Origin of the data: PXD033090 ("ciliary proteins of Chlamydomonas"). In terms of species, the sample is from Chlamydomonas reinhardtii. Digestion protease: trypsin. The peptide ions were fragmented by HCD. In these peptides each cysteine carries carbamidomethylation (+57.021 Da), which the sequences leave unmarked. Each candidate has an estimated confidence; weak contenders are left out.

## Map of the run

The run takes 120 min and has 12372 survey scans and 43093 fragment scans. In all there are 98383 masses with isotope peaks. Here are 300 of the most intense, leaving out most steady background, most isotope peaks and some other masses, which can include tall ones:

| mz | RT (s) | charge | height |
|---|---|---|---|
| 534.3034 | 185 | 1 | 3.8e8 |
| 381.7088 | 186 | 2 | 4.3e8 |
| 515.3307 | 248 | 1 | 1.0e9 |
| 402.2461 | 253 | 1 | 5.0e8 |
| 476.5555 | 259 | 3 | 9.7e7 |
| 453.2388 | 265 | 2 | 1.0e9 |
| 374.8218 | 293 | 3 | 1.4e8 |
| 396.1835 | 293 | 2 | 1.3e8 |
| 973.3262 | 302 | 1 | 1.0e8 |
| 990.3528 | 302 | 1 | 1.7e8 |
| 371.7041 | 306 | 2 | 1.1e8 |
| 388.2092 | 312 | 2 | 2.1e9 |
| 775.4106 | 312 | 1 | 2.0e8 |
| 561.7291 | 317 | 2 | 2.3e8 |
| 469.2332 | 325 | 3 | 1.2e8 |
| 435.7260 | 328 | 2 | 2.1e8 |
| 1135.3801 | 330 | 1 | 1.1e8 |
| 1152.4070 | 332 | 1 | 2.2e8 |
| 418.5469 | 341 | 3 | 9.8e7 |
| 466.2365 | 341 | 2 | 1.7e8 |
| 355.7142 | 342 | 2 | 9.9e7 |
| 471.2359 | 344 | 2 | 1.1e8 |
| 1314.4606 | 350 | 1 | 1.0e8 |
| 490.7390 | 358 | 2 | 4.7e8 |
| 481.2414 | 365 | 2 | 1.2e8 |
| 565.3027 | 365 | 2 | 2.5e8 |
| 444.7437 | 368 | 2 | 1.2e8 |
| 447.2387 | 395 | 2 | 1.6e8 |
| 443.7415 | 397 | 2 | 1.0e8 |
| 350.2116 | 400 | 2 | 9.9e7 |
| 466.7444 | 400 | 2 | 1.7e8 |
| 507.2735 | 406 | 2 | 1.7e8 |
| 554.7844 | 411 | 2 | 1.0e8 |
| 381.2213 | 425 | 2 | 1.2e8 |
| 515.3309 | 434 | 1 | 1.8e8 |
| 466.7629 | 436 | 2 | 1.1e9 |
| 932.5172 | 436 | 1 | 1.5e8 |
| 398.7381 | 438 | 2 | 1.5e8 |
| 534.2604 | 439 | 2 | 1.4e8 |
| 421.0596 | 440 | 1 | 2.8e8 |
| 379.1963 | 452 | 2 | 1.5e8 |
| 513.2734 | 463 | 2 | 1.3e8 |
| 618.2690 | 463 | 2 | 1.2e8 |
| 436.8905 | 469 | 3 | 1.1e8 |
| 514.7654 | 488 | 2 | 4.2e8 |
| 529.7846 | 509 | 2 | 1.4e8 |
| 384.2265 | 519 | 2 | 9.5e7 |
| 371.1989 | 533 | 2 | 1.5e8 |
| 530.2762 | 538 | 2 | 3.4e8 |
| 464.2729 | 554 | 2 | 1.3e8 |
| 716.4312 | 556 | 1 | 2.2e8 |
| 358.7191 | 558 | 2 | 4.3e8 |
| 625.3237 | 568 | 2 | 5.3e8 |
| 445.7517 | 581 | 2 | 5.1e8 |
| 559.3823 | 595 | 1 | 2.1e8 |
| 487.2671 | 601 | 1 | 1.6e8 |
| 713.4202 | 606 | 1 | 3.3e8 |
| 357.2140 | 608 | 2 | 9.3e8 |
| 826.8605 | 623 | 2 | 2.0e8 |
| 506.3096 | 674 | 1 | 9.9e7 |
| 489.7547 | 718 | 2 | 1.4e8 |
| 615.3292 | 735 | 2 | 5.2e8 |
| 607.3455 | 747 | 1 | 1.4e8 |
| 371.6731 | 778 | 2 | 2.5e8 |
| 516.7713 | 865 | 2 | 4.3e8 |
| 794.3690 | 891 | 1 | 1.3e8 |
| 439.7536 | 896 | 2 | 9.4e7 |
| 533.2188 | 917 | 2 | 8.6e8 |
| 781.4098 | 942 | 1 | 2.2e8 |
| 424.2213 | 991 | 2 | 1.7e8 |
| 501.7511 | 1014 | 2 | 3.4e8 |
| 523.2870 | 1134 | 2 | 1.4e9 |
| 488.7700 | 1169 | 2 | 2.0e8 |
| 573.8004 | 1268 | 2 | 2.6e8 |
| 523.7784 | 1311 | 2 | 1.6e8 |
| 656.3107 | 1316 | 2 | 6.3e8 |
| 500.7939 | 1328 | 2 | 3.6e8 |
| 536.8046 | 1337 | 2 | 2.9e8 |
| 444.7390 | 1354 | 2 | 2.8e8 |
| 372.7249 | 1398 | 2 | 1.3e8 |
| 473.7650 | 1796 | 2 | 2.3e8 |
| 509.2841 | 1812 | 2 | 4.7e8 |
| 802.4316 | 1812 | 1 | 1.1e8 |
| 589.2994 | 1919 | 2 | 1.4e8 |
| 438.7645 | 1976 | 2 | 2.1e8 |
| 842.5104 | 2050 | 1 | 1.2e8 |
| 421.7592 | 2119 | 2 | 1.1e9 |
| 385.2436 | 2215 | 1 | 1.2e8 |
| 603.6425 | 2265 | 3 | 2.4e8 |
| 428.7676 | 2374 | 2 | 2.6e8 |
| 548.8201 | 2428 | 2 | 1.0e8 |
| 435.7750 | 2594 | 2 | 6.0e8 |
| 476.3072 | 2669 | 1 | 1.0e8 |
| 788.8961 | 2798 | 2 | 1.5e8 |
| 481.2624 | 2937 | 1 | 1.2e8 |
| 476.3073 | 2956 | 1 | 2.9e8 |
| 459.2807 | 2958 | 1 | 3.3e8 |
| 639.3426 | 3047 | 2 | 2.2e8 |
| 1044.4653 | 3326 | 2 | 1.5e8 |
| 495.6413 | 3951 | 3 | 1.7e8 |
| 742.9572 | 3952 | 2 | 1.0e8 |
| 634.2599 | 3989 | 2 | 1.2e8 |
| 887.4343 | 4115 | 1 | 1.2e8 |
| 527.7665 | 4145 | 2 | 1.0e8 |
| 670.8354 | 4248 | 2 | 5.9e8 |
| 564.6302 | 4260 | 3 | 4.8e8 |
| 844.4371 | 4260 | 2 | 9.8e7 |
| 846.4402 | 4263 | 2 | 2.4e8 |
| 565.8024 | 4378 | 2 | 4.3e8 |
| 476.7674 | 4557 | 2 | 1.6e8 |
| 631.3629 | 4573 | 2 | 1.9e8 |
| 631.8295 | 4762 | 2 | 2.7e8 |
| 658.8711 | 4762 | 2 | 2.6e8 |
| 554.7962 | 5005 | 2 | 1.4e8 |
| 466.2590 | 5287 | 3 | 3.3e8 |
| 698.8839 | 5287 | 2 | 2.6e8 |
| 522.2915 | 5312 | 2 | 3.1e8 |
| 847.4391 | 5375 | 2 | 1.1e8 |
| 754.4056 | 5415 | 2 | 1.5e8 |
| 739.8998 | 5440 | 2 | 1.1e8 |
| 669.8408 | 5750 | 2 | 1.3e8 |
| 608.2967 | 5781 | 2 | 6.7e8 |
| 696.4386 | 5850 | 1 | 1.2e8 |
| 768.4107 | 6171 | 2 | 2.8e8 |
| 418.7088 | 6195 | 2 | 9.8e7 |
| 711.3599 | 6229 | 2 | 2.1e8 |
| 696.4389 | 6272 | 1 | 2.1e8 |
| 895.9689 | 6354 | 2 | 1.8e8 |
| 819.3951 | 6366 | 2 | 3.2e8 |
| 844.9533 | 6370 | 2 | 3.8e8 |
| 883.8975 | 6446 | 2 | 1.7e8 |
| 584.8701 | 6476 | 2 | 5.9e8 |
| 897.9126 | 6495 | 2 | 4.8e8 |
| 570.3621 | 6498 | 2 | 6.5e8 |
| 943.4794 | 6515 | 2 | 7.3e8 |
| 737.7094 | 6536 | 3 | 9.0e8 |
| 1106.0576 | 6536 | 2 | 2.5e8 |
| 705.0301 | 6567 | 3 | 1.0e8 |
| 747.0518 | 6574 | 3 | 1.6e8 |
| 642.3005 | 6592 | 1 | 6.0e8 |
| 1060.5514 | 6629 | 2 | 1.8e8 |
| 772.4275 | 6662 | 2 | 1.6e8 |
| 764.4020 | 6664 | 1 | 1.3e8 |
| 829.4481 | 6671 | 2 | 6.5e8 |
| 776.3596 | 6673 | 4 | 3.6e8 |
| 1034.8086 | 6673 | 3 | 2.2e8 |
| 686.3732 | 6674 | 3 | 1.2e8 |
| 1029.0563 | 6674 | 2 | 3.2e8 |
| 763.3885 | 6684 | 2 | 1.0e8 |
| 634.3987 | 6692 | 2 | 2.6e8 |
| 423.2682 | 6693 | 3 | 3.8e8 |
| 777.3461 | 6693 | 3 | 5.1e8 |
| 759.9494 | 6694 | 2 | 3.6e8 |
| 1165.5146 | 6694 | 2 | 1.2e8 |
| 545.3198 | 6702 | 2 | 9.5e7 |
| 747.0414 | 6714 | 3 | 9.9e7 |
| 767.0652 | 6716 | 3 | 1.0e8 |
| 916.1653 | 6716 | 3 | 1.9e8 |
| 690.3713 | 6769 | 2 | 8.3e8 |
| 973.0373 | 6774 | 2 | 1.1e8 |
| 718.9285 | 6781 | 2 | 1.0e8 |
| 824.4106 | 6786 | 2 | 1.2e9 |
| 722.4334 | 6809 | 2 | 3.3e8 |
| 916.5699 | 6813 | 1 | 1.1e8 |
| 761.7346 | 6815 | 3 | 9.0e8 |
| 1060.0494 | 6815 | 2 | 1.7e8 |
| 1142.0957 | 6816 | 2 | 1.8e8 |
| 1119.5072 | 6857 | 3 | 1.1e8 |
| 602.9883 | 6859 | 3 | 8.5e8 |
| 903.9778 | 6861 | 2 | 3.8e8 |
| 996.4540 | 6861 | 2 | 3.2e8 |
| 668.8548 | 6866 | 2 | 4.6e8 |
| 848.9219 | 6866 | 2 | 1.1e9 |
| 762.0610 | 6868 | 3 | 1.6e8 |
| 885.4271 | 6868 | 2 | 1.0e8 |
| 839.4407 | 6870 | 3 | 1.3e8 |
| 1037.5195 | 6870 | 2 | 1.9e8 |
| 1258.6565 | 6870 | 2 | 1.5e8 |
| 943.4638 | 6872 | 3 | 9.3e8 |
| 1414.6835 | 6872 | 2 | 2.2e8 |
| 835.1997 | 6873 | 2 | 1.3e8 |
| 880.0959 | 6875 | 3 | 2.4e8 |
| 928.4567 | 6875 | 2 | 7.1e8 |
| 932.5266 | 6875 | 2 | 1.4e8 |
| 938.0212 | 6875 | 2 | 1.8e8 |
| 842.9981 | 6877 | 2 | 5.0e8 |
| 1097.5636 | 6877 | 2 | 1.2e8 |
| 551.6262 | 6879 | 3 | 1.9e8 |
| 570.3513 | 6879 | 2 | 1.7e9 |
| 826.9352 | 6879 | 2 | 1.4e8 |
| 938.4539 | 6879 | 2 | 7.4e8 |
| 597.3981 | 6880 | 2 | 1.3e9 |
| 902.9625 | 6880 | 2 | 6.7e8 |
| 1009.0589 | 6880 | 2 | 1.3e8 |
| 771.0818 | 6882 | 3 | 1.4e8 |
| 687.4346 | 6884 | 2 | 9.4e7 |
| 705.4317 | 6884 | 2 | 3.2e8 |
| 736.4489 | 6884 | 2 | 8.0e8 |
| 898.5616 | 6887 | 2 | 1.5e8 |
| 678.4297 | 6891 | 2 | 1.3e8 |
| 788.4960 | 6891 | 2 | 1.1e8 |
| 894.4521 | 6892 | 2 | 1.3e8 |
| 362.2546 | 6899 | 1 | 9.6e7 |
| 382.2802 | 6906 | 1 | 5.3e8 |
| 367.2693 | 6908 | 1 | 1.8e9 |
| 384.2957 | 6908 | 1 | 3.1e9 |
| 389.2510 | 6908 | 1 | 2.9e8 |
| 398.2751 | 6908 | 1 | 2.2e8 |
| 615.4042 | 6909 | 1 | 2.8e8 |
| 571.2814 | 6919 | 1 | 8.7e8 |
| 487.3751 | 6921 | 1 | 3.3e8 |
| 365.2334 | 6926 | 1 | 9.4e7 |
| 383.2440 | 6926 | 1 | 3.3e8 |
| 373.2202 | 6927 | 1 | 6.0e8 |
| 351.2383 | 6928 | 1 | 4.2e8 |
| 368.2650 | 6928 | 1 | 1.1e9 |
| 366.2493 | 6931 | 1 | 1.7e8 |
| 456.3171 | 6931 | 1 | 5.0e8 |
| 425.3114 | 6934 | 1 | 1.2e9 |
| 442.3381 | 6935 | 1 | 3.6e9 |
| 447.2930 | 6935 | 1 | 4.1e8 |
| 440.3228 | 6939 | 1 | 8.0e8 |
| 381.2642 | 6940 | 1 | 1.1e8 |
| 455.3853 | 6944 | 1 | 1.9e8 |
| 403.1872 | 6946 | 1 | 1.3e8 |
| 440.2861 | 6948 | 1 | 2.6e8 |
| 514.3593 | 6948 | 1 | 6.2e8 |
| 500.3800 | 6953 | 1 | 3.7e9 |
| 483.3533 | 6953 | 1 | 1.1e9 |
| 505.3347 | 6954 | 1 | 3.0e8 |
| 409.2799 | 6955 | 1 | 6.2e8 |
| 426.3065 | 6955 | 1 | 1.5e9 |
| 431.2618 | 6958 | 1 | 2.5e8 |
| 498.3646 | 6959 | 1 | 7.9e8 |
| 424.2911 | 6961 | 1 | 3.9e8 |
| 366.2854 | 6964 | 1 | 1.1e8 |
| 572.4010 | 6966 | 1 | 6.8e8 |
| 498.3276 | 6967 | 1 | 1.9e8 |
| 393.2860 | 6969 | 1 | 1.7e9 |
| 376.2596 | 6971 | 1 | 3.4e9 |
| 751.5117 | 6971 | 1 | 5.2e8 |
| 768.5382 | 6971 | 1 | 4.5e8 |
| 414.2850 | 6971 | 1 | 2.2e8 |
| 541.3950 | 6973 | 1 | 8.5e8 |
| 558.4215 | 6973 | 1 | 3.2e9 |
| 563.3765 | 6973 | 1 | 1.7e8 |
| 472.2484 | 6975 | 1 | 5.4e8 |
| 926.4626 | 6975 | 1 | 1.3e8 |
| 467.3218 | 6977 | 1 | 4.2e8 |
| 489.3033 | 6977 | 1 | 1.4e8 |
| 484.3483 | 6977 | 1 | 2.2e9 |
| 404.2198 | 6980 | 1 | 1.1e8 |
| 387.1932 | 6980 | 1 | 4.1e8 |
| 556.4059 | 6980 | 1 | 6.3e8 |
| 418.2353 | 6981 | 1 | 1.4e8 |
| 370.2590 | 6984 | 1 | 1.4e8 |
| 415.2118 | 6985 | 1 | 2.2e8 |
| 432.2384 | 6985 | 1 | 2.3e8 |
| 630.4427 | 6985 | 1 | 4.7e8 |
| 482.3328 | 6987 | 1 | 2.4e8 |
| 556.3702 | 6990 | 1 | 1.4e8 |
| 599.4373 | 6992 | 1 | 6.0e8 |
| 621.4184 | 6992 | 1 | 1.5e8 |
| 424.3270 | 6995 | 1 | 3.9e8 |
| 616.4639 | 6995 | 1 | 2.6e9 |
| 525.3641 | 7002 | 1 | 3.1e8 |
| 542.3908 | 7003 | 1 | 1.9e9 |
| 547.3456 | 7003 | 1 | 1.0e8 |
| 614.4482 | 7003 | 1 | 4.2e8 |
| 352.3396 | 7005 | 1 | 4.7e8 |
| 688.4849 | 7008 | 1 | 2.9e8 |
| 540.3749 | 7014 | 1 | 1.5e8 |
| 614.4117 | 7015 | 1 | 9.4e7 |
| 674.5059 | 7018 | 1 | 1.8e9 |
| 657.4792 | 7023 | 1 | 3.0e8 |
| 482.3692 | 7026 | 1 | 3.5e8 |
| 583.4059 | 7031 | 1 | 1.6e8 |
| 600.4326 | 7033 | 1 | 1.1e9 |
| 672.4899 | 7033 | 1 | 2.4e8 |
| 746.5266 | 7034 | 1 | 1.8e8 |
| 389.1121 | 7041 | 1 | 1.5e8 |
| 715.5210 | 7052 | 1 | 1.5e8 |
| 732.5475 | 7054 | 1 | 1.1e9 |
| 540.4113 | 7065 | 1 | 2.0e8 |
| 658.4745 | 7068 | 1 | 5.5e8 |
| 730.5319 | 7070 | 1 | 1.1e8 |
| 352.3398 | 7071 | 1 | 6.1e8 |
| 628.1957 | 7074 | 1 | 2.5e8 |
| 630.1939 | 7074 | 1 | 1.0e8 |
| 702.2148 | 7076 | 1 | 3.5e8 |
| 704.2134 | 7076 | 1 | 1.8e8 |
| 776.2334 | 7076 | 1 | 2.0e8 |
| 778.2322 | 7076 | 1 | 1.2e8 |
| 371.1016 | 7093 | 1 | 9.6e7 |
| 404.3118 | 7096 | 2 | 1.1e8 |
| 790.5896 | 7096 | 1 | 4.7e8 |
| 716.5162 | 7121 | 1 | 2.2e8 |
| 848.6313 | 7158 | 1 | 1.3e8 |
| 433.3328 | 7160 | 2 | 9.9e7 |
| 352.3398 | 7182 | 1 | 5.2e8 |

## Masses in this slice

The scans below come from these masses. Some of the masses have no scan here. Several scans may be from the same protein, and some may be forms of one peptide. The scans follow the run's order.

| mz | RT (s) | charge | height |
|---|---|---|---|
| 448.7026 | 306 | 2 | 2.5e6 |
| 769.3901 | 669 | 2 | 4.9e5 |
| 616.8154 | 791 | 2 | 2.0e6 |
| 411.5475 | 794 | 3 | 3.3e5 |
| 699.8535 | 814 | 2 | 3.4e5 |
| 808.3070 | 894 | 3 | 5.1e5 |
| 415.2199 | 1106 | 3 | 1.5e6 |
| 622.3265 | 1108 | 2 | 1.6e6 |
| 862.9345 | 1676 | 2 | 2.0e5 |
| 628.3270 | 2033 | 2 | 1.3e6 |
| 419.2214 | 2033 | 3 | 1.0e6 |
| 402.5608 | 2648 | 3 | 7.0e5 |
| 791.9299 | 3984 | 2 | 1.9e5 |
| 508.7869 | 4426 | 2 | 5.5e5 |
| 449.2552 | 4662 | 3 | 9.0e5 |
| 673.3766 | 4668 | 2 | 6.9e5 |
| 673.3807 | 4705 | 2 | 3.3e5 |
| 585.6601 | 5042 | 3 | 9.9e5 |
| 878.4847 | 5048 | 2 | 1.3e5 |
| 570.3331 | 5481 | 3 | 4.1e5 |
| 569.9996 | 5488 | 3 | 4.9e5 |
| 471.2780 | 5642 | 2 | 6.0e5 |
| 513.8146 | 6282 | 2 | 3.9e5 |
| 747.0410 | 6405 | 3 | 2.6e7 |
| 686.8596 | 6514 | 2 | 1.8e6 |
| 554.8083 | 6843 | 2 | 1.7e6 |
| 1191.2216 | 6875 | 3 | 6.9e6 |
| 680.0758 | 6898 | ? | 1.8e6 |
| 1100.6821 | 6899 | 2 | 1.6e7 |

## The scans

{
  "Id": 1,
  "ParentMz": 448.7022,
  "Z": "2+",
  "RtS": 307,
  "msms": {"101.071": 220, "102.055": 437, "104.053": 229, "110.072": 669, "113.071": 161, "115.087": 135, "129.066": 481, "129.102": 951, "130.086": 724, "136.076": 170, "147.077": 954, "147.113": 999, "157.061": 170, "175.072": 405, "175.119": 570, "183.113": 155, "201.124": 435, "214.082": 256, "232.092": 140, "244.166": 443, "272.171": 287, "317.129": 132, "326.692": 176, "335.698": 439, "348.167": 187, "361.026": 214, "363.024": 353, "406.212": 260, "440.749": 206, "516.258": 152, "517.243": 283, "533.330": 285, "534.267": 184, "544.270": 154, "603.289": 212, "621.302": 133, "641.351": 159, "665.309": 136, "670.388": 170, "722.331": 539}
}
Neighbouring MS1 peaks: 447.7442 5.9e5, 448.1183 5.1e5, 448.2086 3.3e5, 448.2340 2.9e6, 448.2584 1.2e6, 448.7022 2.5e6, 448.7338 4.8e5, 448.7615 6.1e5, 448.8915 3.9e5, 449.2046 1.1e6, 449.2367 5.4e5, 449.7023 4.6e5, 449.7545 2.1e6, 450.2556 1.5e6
Putative peptide: SSGMQCVK
Estimated probability: 99%
Could also be: none
What each peak is: 101.07: imm Q | 104.05: imm M | 129.10: y1-H2O | 130.09: y1-NH3 | 147.08: a2 | 147.11: y1 | 157.06: b2-H2O | 175.07: b2 | 214.08: b3-H2O | 232.09: b3 | 317.13: int. GMQ | 406.21: y3 | 516.26: y4-H2O | 517.24: y4-NH3 | 534.27: y4 | 665.31: y5 | 722.33: y6

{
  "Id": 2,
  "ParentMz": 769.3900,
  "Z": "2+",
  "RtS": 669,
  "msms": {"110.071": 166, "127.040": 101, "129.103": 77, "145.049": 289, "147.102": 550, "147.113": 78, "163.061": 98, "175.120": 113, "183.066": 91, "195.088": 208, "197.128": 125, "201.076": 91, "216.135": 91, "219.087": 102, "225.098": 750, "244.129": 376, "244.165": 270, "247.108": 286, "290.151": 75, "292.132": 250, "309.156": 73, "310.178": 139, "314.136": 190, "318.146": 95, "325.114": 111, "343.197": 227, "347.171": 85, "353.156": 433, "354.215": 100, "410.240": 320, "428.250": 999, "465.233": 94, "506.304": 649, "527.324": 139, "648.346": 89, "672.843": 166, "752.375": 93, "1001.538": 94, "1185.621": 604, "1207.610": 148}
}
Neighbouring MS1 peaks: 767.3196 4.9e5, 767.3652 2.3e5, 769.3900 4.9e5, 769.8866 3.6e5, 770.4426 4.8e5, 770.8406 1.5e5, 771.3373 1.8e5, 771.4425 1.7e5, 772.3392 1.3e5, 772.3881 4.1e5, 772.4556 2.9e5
Putative peptide: SHQPSAANSPTLATR
Estimated probability: 90%
Could also be: none
What each peak is: 110.07: imm H | 175.12: y1 | 225.10: b2 | 353.16: b3 | 1001.54: y10 | 1185.62: y12

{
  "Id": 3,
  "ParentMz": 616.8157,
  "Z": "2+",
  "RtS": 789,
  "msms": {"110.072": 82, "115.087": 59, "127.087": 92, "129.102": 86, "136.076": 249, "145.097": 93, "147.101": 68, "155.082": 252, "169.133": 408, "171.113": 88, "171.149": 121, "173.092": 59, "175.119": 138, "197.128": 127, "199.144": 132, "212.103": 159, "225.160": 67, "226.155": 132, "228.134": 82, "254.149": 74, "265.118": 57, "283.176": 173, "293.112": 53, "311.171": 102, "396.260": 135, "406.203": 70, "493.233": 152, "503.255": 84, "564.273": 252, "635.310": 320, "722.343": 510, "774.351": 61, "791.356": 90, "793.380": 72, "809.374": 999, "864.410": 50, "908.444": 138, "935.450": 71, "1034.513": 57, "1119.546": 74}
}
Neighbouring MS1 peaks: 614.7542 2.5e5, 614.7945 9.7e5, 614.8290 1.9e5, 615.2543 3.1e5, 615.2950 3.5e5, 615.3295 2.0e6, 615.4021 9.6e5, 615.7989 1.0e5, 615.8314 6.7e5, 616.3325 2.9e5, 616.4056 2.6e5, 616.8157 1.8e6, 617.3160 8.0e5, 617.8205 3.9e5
Putative peptide: LGGPVSSAASSSGR
Estimated probability: 99%
Could also be: none
What each peak is: 127.09: int. GP-CO | 155.08: int. GP | 169.13: int. PV-CO | 171.11: b2 | 175.12: y1 | 197.13: int. PV | 212.10: int. GGP | 228.13: b3 | 254.15: int. GPV | 311.17: int. GGPV | 406.20: y4 | 493.23: y5 | 503.26: y11²⁺ | 564.27: y6 | 635.31: y7 | 722.34: y8 | 791.36: y9-H2O | 809.37: y9 | 908.44: y10 | 1119.55: y13

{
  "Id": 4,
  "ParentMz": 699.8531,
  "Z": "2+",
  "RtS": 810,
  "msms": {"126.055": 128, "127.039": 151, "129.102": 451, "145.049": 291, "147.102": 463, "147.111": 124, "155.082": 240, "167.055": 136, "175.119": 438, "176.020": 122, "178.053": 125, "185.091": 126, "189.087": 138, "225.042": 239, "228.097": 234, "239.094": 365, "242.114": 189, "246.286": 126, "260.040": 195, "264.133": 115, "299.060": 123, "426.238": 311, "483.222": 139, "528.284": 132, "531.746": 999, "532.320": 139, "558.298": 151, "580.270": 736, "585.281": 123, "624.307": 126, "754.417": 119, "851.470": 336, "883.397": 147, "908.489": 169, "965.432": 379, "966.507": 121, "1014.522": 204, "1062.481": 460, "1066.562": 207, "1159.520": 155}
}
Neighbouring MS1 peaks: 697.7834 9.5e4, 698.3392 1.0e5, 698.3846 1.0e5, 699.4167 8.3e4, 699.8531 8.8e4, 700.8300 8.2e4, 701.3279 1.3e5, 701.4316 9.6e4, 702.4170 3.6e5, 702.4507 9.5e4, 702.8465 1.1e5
Putative peptide: TSGSTGGPPVASGAPR
Estimated probability: 90%
Could also be: none
What each peak is: 175.12: y1 | 189.09: b2 | 228.10: b3-H2O | 426.24: y9²⁺ | 558.30: y6 | 754.42: y8 | 851.47: y9 | 908.49: y10 | 1066.56: y12

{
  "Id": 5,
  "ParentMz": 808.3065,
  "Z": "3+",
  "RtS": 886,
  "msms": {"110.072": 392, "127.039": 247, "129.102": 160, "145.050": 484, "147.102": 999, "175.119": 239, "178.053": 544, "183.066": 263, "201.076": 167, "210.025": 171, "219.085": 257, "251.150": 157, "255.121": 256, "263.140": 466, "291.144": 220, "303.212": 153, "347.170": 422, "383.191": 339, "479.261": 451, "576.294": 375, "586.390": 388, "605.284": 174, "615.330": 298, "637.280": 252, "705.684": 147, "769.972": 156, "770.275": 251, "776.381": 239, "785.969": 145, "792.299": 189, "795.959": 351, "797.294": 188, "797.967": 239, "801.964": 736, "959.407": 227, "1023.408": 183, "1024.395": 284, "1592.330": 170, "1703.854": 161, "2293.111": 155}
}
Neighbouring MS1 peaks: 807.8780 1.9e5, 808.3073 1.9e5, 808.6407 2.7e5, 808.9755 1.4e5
Putative peptide: no peptide assigned

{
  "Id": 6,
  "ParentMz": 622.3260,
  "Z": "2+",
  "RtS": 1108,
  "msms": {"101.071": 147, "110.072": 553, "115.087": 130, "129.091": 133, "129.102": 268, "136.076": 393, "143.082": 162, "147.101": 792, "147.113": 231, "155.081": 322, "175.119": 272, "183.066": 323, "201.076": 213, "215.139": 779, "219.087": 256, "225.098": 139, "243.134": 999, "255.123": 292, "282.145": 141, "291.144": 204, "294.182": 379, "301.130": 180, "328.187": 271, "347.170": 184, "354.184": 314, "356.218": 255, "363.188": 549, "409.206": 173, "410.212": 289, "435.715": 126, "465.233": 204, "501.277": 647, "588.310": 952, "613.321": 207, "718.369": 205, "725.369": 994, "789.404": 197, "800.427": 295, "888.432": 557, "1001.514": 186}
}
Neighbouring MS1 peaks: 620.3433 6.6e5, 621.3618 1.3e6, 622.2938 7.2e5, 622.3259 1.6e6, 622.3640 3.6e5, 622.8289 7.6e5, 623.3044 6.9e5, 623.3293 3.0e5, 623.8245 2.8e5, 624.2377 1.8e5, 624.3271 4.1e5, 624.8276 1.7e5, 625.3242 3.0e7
Putative peptide: ELLYHSPQTR
Estimated probability: 99%
Could also be: none
What each peak is: 101.07: imm Q | 110.07: imm H | 136.08: imm Y | 175.12: y1 | 215.14: a2 | 225.10: int. HS | 243.13: b2 | 301.13: int. YH | 354.18: y6-H2O²⁺ | 356.22: b3 | 363.19: y6²⁺ | 435.72: y7-H2O²⁺ | 501.28: y4 | 588.31: y5 | 613.32: precursor-H2O²⁺ | 725.37: y6 | 888.43: y7 | 1001.51: y8

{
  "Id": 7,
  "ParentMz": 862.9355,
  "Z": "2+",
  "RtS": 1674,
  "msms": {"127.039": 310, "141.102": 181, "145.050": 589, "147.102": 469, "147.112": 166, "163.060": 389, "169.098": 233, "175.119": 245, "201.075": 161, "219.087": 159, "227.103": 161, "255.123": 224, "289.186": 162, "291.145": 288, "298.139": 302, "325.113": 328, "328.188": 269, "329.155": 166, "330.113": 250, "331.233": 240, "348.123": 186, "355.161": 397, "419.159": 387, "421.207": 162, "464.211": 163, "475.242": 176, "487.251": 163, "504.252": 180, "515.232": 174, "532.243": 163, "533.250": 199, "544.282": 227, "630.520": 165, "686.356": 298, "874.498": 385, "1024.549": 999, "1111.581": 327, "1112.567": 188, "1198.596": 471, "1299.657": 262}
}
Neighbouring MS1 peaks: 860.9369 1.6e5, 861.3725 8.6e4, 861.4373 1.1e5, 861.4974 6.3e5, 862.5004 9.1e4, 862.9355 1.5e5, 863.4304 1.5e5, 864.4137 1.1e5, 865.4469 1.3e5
Putative peptide: APEQTSSPAAVAAGPAGSR
Estimated probability: 99%
Could also be: none
What each peak is: 141.10: a2 | 169.10: b2 | 175.12: y1 | 298.14: b3 | 355.16: int. PEQ | 544.28: y6 | 686.36: y8 | 1024.55: y12 | 1111.58: y13 | 1299.66: y15

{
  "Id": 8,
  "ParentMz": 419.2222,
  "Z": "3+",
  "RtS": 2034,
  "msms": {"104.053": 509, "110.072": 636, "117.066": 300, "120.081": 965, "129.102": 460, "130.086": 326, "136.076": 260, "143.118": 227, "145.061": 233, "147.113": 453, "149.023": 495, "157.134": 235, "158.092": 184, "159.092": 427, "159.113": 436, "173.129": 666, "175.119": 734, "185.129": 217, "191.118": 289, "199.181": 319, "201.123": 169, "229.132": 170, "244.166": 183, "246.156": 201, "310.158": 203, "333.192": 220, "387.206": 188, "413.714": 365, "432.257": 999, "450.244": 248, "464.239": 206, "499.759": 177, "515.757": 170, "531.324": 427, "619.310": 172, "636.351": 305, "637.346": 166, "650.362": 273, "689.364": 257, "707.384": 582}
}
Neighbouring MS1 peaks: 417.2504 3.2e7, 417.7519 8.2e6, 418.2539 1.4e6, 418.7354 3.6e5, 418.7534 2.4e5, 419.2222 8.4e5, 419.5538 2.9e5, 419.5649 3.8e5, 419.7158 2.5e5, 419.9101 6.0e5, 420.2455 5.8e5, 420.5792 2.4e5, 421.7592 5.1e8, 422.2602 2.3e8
Putative peptide: GSLATHNELWK
Estimated probability: 99%
Could also be: none
What each peak is: 110.07: imm H | 117.07: a2 | 129.10: y1-H2O | 130.09: y1-NH3 | 145.06: b2 | 147.11: y1 | 159.09: imm W | 333.19: y2 | 413.71: y6²⁺ | 464.24: y7²⁺ | 499.76: y8²⁺ | 689.36: y5

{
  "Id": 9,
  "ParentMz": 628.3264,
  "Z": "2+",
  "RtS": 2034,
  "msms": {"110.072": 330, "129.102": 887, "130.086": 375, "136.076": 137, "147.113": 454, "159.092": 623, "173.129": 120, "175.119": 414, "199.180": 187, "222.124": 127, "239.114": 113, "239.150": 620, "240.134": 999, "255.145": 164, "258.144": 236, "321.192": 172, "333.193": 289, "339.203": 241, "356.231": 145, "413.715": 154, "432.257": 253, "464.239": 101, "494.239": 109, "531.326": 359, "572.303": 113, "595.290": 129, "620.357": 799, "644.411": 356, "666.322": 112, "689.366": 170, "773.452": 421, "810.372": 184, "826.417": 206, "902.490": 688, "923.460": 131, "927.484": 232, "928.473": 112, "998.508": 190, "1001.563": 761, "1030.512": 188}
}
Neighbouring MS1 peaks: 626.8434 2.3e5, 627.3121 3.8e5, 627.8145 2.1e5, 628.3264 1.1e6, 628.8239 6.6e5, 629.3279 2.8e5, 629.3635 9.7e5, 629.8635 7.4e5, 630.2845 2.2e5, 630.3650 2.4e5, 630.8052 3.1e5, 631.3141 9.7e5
The same neutral mass as scan 8, in a different charge state and at about the same time. Recurring here: scan 8's y1, y2, y5, y6²⁺ and y7²⁺.
Putative peptide: GSLATHNELWK
Estimated probability: 99%
Could also be: none
What each peak is: 110.07: imm H | 129.10: y1-H2O | 130.09: y1-NH3 | 147.11: y1 | 159.09: imm W | 240.13: b3-H2O | 258.14: b3 | 333.19: y2 | 413.72: y6²⁺ | 464.24: y7²⁺ | 494.24: int. HNEL | 689.37: y5 | 810.37: b8 | 826.42: y6 | 923.46: b9 | 927.48: y7 | 998.51: y8

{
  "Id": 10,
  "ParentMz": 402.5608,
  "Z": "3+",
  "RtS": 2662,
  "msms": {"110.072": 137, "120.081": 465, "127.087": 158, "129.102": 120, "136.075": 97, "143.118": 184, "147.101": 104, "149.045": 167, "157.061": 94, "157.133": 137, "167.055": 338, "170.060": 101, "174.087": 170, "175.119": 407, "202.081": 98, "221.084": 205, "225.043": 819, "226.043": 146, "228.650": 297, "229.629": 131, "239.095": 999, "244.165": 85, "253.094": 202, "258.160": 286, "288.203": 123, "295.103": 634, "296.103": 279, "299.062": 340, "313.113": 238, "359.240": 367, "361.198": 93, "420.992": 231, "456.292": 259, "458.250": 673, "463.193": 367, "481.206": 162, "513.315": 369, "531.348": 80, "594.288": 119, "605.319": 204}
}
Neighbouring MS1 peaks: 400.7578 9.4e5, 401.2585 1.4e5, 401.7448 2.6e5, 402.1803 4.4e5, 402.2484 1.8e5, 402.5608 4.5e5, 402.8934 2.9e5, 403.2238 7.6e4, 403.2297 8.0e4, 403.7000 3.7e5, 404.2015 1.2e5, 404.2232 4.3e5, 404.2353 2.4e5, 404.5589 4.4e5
Putative peptide: EVHDLVGPAIR
Estimated probability: 99%
Could also be: none
What each peak is: 110.07: imm H | 175.12: y1 | 228.65: y4²⁺ | 288.20: y2 | 359.24: y3 | 456.29: y4 | 463.19: b4-H2O | 481.21: b4 | 513.32: y5 | 594.29: b5

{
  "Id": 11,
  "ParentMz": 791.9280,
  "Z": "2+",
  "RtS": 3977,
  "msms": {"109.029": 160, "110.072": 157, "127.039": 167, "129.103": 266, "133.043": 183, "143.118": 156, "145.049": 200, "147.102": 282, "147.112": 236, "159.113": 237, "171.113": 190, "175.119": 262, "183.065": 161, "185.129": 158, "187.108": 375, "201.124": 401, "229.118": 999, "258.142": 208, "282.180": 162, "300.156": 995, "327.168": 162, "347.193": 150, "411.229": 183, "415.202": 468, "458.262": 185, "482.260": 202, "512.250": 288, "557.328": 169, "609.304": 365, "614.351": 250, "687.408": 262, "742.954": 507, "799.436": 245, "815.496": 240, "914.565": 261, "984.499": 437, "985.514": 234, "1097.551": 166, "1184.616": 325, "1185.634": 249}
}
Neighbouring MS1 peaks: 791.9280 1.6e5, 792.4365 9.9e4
Putative peptide: VEAVSLGQGQGPIAEK
Estimated probability: 99%
Could also be: none
What each peak is: 129.10: y1-H2O | 147.11: y1 | 201.12: a2 | 229.12: b2 | 258.14: y2-H2O | 282.18: int. PIA | 300.16: b3 | 347.19: y3 | 557.33: y5 | 614.35: y6 | 799.44: y8 | 984.50: y10 | 1184.62: y12

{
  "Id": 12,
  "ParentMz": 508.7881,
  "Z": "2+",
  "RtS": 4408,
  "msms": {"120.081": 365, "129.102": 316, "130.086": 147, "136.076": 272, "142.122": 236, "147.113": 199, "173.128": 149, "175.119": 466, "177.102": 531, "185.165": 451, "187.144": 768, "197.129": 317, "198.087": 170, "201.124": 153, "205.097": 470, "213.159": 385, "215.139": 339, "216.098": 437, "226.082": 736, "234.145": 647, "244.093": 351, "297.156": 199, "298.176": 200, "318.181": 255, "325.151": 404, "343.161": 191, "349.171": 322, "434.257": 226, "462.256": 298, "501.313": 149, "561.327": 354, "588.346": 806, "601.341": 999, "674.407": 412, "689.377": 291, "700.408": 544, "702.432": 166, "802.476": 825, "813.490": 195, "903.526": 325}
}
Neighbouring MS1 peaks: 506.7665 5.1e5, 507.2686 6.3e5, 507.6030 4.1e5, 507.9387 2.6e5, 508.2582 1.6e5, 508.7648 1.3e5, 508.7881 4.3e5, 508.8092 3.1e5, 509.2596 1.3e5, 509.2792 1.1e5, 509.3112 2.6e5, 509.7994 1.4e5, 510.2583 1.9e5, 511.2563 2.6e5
Putative peptide: (+42.01)-GGSVIVIDSK
Estimated probability: 99%
Could also be: none
What each peak is: 129.10: y1-H2O | 130.09: y1-NH3 | 147.11: y1 | 216.10: a3 | 226.08: b3-H2O | 234.15: y2 | 244.09: b3 | 325.15: b4-H2O | 343.16: b4 | 349.17: y3 | 462.26: y4 | 561.33: y5 | 674.41: y6
Looks chimeric with: ITTLSLNVR, 2+, precursor 508.81. Ions: 175.12: y1 | 215.14: b2 | 501.31: y4 | 588.35: y5 | 802.48: y7 | 903.53: y8

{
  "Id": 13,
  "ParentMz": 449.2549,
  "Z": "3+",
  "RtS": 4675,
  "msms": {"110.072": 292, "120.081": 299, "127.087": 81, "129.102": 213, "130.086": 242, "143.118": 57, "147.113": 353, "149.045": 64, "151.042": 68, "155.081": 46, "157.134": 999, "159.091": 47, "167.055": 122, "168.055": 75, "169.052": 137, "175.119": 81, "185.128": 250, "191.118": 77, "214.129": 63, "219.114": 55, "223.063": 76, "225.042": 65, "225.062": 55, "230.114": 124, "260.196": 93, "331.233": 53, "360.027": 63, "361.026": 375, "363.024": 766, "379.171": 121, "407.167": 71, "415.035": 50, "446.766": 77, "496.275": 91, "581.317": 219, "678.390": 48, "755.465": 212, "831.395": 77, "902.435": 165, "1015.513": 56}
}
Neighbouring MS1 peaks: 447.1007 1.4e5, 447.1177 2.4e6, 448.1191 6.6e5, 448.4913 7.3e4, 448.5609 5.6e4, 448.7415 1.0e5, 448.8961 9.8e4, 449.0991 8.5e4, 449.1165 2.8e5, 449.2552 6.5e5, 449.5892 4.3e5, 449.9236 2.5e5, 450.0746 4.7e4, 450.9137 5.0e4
Putative peptide: ALGPDHPDVLAIK
Estimated probability: 99%
Could also be: none
What each peak is: 110.07: imm H | 127.09: int. GP-CO | 129.10: y1-H2O | 130.09: y1-NH3 | 147.11: y1 | 155.08: int. GP | 157.13: a2 | 185.13: b2 | 260.20: y2 | 331.23: y3 | 407.17: int. GPDH | 446.77: y8²⁺ | 496.28: int. PDVLA | 581.32: y11²⁺ | 755.47: y7 | 902.44: b9 | 1015.51: b10

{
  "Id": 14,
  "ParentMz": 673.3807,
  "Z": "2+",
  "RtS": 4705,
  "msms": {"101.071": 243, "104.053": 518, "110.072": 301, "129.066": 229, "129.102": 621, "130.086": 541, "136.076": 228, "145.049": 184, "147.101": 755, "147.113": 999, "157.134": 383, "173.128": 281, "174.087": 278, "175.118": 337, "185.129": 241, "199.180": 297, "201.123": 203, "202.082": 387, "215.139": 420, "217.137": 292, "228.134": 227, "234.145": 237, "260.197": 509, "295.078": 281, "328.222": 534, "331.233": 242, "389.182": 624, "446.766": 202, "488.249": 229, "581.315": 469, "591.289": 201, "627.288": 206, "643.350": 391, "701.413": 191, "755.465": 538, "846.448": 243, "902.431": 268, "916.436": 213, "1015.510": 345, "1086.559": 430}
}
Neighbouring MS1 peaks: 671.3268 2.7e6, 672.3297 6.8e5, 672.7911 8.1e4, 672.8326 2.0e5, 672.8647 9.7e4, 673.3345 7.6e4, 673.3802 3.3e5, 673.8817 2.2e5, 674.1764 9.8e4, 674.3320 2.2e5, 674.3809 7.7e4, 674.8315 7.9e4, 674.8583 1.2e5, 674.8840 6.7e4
Same neutral mass as scan 13, in a different charge state and at about the same time. Recurring here: scan 13's b2, b9, y1, y2, y3, y7, y8²⁺ and y11²⁺.
Putative peptide: ALGPDHPDVLAIK
Estimated probability: 99%
Could also be: none
What each peak is: 110.07: imm H | 129.10: y1-H2O | 130.09: y1-NH3 | 147.11: y1 | 157.13: a2 | 185.13: b2 | 260.20: y2 | 331.23: y3 | 446.77: y8²⁺ | 581.32: y11²⁺ | 591.29: b6 | 755.47: y7 | 902.43: b9 | 1086.56: b11

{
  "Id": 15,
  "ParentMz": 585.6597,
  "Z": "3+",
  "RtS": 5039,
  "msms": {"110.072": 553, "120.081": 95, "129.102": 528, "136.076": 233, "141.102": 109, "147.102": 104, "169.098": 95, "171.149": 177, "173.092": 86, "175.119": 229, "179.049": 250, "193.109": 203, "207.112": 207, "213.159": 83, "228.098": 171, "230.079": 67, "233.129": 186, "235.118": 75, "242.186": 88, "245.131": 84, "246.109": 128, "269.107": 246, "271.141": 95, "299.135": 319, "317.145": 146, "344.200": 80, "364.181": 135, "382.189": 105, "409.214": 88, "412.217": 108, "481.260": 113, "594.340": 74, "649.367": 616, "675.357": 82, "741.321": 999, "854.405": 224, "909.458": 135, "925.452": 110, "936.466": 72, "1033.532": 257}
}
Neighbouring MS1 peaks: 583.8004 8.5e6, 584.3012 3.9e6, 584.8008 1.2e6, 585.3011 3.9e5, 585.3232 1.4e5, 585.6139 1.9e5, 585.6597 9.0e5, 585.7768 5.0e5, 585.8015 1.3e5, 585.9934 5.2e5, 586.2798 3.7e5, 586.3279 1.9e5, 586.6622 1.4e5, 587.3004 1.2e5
Putative peptide: HMLVLKPATDPTYLR
Estimated probability: 99%
Could also be: none
What each peak is: 110.07: imm H | 136.08: imm Y | 175.12: y1 | 269.11: b2 | 344.20: int. MLV | 364.18: b3-H2O | 382.19: b3 | 481.26: b4 | 594.34: b5 | 649.37: y5 | 936.47: y8 | 1033.53: y9

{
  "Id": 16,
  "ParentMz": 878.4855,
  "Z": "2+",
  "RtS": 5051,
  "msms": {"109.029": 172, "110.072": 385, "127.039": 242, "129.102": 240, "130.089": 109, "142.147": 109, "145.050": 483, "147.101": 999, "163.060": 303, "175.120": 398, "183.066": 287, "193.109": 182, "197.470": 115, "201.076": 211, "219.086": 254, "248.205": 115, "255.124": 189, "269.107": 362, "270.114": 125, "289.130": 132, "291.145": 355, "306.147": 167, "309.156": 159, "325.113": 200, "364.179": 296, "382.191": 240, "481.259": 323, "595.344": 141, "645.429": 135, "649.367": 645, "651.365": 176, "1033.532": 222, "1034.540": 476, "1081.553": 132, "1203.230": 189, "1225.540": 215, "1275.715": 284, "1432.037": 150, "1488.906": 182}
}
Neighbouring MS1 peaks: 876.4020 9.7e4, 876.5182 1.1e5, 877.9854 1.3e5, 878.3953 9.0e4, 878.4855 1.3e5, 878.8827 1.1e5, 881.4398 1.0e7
Putative peptide: HMLVLKPATDPTYLR selected as M+1
Estimated probability: 90%
Could also be: none
What each peak is: 110.07: imm H | 175.12: y1 | 269.11: b2 | 364.18: b3-H2O | 382.19: b3 | 481.26: b4 | 649.37: y5 | 1033.53: y9 | 1034.54: y9 M+1

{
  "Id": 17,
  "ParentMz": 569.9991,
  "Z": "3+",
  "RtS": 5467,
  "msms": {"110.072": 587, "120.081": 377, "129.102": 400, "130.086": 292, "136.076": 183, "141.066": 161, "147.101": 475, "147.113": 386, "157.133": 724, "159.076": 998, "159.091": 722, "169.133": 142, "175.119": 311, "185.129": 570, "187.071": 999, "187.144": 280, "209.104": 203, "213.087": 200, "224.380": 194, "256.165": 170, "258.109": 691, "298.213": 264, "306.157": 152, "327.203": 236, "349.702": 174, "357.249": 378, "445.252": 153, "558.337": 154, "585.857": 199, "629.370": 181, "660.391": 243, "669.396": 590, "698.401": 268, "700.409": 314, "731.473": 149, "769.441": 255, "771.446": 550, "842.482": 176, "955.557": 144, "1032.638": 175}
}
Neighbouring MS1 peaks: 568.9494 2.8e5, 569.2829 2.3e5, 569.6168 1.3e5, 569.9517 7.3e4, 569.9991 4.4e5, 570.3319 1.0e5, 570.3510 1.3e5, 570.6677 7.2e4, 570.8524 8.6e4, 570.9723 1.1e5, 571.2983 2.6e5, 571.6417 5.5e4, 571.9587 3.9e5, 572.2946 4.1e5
Putative peptide: DAALPAHTSIFVKPIK
Estimated probability: 90%
Could also be: none
What each peak is: 110.07: imm H | 120.08: imm F | 129.10: y1-H2O | 130.09: y1-NH3 | 147.11: y1 | 157.13: int. AL-CO | 159.08: a2 | 185.13: int. AL | 187.07: b2 | 209.10: int. AH | 256.17: int. AAL | 258.11: b3 | 306.16: int. PAH | 357.25: y3 | 660.39: y12-H2O²⁺ | 669.40: y12²⁺ | 731.47: y6 | 1032.64: y9

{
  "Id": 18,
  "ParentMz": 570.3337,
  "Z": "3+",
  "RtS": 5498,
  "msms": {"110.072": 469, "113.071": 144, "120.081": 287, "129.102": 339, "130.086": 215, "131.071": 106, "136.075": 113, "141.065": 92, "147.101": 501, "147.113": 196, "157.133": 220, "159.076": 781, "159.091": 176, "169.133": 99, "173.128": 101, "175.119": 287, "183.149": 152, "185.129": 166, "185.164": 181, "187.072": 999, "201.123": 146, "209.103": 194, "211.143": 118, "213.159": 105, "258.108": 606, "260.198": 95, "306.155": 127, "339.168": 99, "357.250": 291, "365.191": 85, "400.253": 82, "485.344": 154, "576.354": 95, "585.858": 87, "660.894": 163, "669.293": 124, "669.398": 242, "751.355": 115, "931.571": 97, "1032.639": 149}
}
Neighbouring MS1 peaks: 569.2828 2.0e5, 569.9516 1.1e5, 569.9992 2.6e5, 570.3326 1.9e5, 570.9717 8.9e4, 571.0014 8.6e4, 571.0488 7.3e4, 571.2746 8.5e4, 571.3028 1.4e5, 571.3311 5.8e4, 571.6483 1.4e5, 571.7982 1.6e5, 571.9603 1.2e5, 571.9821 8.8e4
Putative peptide: DAALPAHTSIFVKPIK selected as M+1
Estimated probability: 99%
Could also be: none
What each peak is: 110.07: imm H | 120.08: imm F | 129.10: y1-H2O | 130.09: y1-NH3 | 147.11: y1 | 157.13: int. AL-CO | 159.08: a2 | 173.13: int. SI-CO | 183.15: int. LP-CO | 185.13: int. AL | 187.07: b2 | 201.12: int. SI | 209.10: int. AH | 211.14: int. LP | 258.11: b3 | 260.20: y2 | 306.16: int. PAH | 357.25: y3 | 485.34: y4 | 576.35: y10-H2O²⁺ | 669.40: y12²⁺ | 1032.64: y9

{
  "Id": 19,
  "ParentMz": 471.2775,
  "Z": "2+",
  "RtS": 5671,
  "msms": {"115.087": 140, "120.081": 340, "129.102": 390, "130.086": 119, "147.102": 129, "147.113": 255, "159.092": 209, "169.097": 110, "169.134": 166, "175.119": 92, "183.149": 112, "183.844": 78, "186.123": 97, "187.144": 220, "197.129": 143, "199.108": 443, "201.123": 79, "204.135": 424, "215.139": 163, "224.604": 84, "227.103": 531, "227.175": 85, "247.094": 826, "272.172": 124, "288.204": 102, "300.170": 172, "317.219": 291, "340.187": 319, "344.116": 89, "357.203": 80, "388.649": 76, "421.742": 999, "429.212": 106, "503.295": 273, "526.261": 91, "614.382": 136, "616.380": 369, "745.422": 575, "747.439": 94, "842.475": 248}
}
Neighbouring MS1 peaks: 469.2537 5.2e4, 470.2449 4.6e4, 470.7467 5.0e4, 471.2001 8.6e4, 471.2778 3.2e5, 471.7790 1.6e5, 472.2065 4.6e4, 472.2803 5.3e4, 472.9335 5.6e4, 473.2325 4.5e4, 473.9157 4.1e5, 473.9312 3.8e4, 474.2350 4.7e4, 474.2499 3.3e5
Putative peptide: VPELWLGK
Estimated probability: 99%
Could also be: none
What each peak is: 129.10: y1-H2O | 130.09: y1-NH3 | 147.11: y1 | 159.09: imm W | 169.13: a2 | 186.12: y2-H2O | 197.13: b2 | 199.11: int. PE-CO | 204.14: y2 | 227.10: int. PE | 300.17: int. LW | 317.22: y3 | 340.19: int. PEL | 421.74: y7²⁺ | 429.21: int. ELW | 503.30: y4 | 616.38: y5 | 745.42: y6 | 842.48: y7

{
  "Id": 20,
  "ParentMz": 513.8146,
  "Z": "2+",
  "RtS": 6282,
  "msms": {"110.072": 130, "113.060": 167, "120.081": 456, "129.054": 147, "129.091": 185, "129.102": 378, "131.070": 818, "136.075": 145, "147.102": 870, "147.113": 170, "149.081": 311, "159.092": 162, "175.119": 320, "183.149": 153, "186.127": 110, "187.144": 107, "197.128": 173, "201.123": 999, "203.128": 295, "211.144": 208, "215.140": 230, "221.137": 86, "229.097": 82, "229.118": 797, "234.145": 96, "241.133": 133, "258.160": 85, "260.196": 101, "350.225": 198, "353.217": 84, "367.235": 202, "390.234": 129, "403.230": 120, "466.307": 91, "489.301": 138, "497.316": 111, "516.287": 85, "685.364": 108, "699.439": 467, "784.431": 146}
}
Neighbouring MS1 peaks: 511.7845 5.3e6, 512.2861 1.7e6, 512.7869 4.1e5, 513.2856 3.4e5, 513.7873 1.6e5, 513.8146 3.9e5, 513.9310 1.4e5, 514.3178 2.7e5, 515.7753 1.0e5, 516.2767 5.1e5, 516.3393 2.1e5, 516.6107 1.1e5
Putative peptide: DLVPLVGVSK
Estimated probability: 99%
Could also be: none
What each peak is: 129.10: y1-H2O | 147.11: y1 | 201.12: a2 | 229.12: b2 | 234.15: y2 | 350.23: y7²⁺ | 367.24: int. PLVG | 390.23: y4 | 489.30: y5 | 699.44: y7

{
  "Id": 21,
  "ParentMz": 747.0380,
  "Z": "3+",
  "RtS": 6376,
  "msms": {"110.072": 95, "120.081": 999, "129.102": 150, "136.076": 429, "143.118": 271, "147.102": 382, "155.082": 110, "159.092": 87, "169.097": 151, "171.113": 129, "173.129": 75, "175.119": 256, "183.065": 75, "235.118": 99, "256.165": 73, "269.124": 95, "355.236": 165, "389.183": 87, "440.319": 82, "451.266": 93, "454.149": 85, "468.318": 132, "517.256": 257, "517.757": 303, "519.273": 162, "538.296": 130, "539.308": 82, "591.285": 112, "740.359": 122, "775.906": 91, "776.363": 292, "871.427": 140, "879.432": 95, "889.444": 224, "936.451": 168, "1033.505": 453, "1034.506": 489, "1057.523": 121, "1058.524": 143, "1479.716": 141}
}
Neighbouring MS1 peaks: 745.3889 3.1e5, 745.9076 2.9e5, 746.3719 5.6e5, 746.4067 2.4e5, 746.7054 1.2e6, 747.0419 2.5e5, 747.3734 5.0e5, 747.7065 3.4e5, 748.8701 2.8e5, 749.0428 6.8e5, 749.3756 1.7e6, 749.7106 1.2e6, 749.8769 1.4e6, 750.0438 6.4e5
Putative peptide: AVYDNPVPHEQVLPGGFQDR selected as M+1
Estimated probability: 80%
Could also be: none
What each peak is: 110.07: imm H | 120.08: imm F | 136.08: imm Y | 143.12: a2 | 155.08: int. PG | 171.11: b2 | 175.12: y1 | 235.12: int. PH | 591.29: int. PHEQV | 740.36: y13²⁺ | 776.36: y7 | 871.43: y8-H2O | 889.44: y8 | 1034.51: y18²⁺ | 1479.72: y13

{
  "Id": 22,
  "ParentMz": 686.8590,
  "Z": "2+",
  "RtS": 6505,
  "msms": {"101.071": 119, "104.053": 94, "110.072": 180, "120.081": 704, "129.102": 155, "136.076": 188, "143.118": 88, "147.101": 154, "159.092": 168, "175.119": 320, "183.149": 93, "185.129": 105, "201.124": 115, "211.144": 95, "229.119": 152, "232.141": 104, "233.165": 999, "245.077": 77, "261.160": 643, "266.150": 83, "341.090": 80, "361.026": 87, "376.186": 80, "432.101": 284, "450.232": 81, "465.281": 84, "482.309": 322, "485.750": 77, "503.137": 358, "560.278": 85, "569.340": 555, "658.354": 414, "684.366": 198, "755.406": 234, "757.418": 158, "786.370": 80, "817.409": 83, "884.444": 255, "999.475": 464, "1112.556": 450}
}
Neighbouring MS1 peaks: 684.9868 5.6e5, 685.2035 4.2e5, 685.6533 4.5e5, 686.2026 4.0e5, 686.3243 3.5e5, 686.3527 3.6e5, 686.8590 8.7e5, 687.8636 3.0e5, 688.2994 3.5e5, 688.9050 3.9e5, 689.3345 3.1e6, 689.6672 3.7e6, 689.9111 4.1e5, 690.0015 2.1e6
Putative peptide: LFLDEADSPPLR
Estimated probability: 99%
Could also be: none
What each peak is: 120.08: imm F | 175.12: y1 | 183.15: int. PL-CO | 201.12: int. LD-CO | 211.14: int. PL | 229.12: int. LD | 233.17: a2 | 245.08: int. DE | 261.16: b2 | 376.19: int. FLD | 465.28: y4-NH3 | 482.31: y4 | 569.34: y5 | 684.37: y6 | 755.41: y7 | 786.37: b7-H2O | 884.44: y8 | 999.48: y9 | 1112.56: y10

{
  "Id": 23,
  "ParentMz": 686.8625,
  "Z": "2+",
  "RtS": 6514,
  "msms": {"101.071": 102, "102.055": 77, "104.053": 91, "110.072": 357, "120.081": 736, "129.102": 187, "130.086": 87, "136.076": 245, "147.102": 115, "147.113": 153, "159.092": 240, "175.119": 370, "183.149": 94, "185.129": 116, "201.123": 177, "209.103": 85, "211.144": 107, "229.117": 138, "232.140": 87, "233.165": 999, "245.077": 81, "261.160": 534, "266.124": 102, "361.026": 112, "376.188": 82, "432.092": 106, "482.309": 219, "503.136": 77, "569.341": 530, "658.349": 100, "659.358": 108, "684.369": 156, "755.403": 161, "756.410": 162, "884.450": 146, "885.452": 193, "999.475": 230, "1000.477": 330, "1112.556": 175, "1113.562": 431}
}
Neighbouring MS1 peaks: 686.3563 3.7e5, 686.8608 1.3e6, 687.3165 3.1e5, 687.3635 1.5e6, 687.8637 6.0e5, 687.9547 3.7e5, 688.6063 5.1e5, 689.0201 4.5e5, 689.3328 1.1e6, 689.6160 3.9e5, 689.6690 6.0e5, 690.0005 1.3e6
The same precursor as scan 22 and at about the same time. The peaks in common include scan 22's y1, y4, y5, y6, y7, y8, y9 and y10.
Putative peptide: LFLDEADSPPLR
Estimated probability: 99%
Could also be: none
What each peak is: 102.06: imm E | 120.08: imm F | 175.12: y1 | 183.15: int. PL-CO | 201.12: int. LD-CO | 211.14: int. PL | 229.12: int. LD | 233.17: a2 | 245.08: int. DE | 261.16: b2 | 376.19: int. FLD | 482.31: y4 | 569.34: y5 | 684.37: y6 | 755.40: y7 | 884.45: y8 | 999.48: y9 | 1112.56: y10

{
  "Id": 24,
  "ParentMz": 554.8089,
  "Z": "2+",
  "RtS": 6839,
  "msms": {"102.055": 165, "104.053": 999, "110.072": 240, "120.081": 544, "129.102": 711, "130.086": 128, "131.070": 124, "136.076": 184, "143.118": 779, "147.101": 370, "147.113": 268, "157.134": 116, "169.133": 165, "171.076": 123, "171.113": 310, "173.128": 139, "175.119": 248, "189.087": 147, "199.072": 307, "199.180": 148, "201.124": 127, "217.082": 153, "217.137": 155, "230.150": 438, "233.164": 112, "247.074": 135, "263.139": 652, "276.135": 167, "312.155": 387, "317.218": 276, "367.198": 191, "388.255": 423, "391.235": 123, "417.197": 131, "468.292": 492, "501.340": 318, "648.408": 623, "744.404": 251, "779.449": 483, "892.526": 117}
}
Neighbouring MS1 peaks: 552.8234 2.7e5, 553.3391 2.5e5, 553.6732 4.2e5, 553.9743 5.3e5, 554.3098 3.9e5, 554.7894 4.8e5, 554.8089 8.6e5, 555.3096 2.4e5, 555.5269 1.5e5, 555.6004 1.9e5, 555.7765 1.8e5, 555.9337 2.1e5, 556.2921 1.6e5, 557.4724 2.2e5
Putative peptide: ESIMFLAGIK
Estimated probability: 99%
Could also be: none
What each peak is: 102.06: a1 | 104.05: imm M | 120.08: imm F | 129.10: y1-H2O | 130.09: y1-NH3 | 143.12: int. GI-CO | 147.11: y1 | 171.11: int. GI | 173.13: int. SI-CO | 189.09: a2 | 199.07: b2-H2O | 201.12: int. SI | 217.08: b2 | 312.16: b3-H2O | 317.22: y3 | 388.26: y4 | 501.34: y5 | 648.41: y6 | 779.45: y7 | 892.53: y8

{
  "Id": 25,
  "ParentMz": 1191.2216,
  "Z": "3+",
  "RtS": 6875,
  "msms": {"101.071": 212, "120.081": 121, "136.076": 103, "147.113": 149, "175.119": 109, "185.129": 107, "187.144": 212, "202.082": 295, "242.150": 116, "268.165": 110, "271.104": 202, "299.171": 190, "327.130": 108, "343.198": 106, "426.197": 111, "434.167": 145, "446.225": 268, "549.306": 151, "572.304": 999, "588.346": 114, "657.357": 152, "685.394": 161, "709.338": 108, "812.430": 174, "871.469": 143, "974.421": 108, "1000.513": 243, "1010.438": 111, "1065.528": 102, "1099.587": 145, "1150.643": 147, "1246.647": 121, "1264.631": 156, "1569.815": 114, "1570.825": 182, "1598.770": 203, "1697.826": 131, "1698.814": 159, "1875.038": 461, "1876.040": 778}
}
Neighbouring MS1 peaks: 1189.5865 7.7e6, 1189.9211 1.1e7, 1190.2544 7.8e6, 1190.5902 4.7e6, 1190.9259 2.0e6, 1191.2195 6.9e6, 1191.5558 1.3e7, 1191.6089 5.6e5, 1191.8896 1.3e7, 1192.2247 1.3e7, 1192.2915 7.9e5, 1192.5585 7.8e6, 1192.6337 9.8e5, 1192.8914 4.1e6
Putative peptide: AIGGGAGAARHHPQPFWAPNASGPVGGCMPSTN(+0.98)GER selected as M+1
Estimated probability: 40%
Could also be: AIGGGAGAARHHPQPFWAPN(+0.98)ASGPVGGCMPSTNGER selected as M+1 15%
What each peak is (top candidate): 101.07: imm Q | 120.08: imm F | 175.12: y1 | 185.13: b2 | 242.15: b3 | 299.17: b4 | 1264.63: b14-NH3

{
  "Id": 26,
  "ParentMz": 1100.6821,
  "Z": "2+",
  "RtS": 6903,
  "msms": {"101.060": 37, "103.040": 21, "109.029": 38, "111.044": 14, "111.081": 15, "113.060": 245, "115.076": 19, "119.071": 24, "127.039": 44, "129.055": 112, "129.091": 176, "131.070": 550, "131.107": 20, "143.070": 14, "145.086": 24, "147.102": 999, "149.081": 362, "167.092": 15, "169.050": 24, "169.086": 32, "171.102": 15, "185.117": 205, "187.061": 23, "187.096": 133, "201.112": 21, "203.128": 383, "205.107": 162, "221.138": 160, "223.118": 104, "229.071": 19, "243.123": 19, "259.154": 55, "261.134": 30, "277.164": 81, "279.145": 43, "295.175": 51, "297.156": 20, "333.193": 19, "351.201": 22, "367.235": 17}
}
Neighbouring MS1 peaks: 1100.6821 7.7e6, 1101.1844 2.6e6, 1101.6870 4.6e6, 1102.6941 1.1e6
Putative peptide: no reliable match

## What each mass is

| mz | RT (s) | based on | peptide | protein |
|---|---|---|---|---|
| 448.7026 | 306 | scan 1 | SSGMQCVK | Uncharacterized protein (A0A2K3D5V4) |
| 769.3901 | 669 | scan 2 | SHQPSAANSPTLATR | Uncharacterized protein (A0A2K3D4Q8) |
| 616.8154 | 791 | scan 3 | LGGPVSSAASSSGR | Uncharacterized protein (A0A2K3D4Q8) |
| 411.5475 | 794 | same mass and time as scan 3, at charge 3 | LGGPVSSAASSSGR | Uncharacterized protein (A0A2K3D4Q8) |
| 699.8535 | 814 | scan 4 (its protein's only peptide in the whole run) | TSGSTGGPPVASGAPR | Testis-expressed sequence 9 protein (A0A2K3DSS2) (rests on one peptide) |
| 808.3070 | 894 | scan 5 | unknown | - |
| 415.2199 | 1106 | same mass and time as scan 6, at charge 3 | ELLYHSPQTR | Centrosomal protein of 104 kDa (A0A2K3D9W0) |
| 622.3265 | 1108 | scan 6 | ELLYHSPQTR | Centrosomal protein of 104 kDa (A0A2K3D9W0) |
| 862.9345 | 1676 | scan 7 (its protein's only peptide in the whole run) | APEQTSSPAAVAAGPAGSR | Uncharacterized protein (A0A2K3DR52) (rests on one peptide) |
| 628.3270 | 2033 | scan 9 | GSLATHNELWK | Uncharacterized protein (A0A2K3D5V4) |
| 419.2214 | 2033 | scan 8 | GSLATHNELWK | Uncharacterized protein (A0A2K3D5V4) |
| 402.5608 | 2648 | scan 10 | EVHDLVGPAIR | Centrosomal protein of 104 kDa (A0A2K3D9W0) |
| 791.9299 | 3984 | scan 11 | VEAVSLGQGQGPIAEK | Uncharacterized protein (A0A2K3D5V4) |
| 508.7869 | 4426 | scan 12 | (+42.01)-GGSVIVIDSK | TRXH |
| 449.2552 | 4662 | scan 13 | ALGPDHPDVLAIK | Centrosomal protein of 104 kDa (A0A2K3D9W0) |
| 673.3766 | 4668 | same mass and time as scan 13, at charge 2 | ALGPDHPDVLAIK | Centrosomal protein of 104 kDa (A0A2K3D9W0) |
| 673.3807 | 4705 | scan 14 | ALGPDHPDVLAIK | Centrosomal protein of 104 kDa (A0A2K3D9W0) |
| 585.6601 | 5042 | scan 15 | HMLVLKPATDPTYLR | Uncharacterized protein (A0A2K3D5V4) |
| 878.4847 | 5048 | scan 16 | HMLVLKPATDPTYLR selected as M+1 | Uncharacterized protein (A0A2K3D5V4) |
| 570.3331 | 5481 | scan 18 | DAALPAHTSIFVKPIK selected as M+1 | Centrosomal protein of 104 kDa (A0A2K3D9W0) |
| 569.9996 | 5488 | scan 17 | DAALPAHTSIFVKPIK | Centrosomal protein of 104 kDa (A0A2K3D9W0) |
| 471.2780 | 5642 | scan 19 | VPELWLGK | Uncharacterized protein (A0A2K3D5V4) |
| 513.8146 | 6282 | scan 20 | DLVPLVGVSK | Centrosomal protein of 104 kDa (A0A2K3D9W0) |
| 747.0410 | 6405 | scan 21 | AVYDNPVPHEQVLPGGFQDR selected as M+1 (uncertain) | Uncharacterized protein (A0A2K3D5V4), if the peptide is right |
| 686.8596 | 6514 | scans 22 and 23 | LFLDEADSPPLR | Uncharacterized protein (A0A2K3D5V4) |
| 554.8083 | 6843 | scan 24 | ESIMFLAGIK | Centrosomal protein of 104 kDa (A0A2K3D9W0) |
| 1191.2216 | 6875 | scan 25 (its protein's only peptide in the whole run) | AIGGGAGAARHHPQPFWAPNASGPVGGCMPSTN(+0.98)GER selected as M+1 (only a guess) | Uncharacterized protein (A0A2K3CRD0), if the peptide is right (rests on one peptide) |
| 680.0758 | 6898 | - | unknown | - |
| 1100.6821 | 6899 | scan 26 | unknown | - |

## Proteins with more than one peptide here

- Scans 1, 8, 9, 11, 15, 16, 19, 22 and 23: 6 peptides of Uncharacterized protein (CHLRE_12g555950v5, A0A2K3D5V4). These scans cover residues 3636-3650, 3686-3693, 3975-3985, 4085-4100, 4249-4260 and 4535-4542 of its 4757 residues. Scan 21 may belong here too.
- Scans 2 and 3: 2 peptides of Uncharacterized protein (CHLRE_12g529700v5, A0A2K3D4Q8). These scans cover residues 670-683 and 939-953 of its 962 residues.
- Scans 6, 10, 13, 14, 17, 18, 20 and 24: 6 peptides of Centrosomal protein of 104 kDa (CHLRE_10g431150v5, A0A2K3D9W0). These scans cover residues 28-37, 570-595, 612-621, 656-666 and 844-856 of its 862 residues.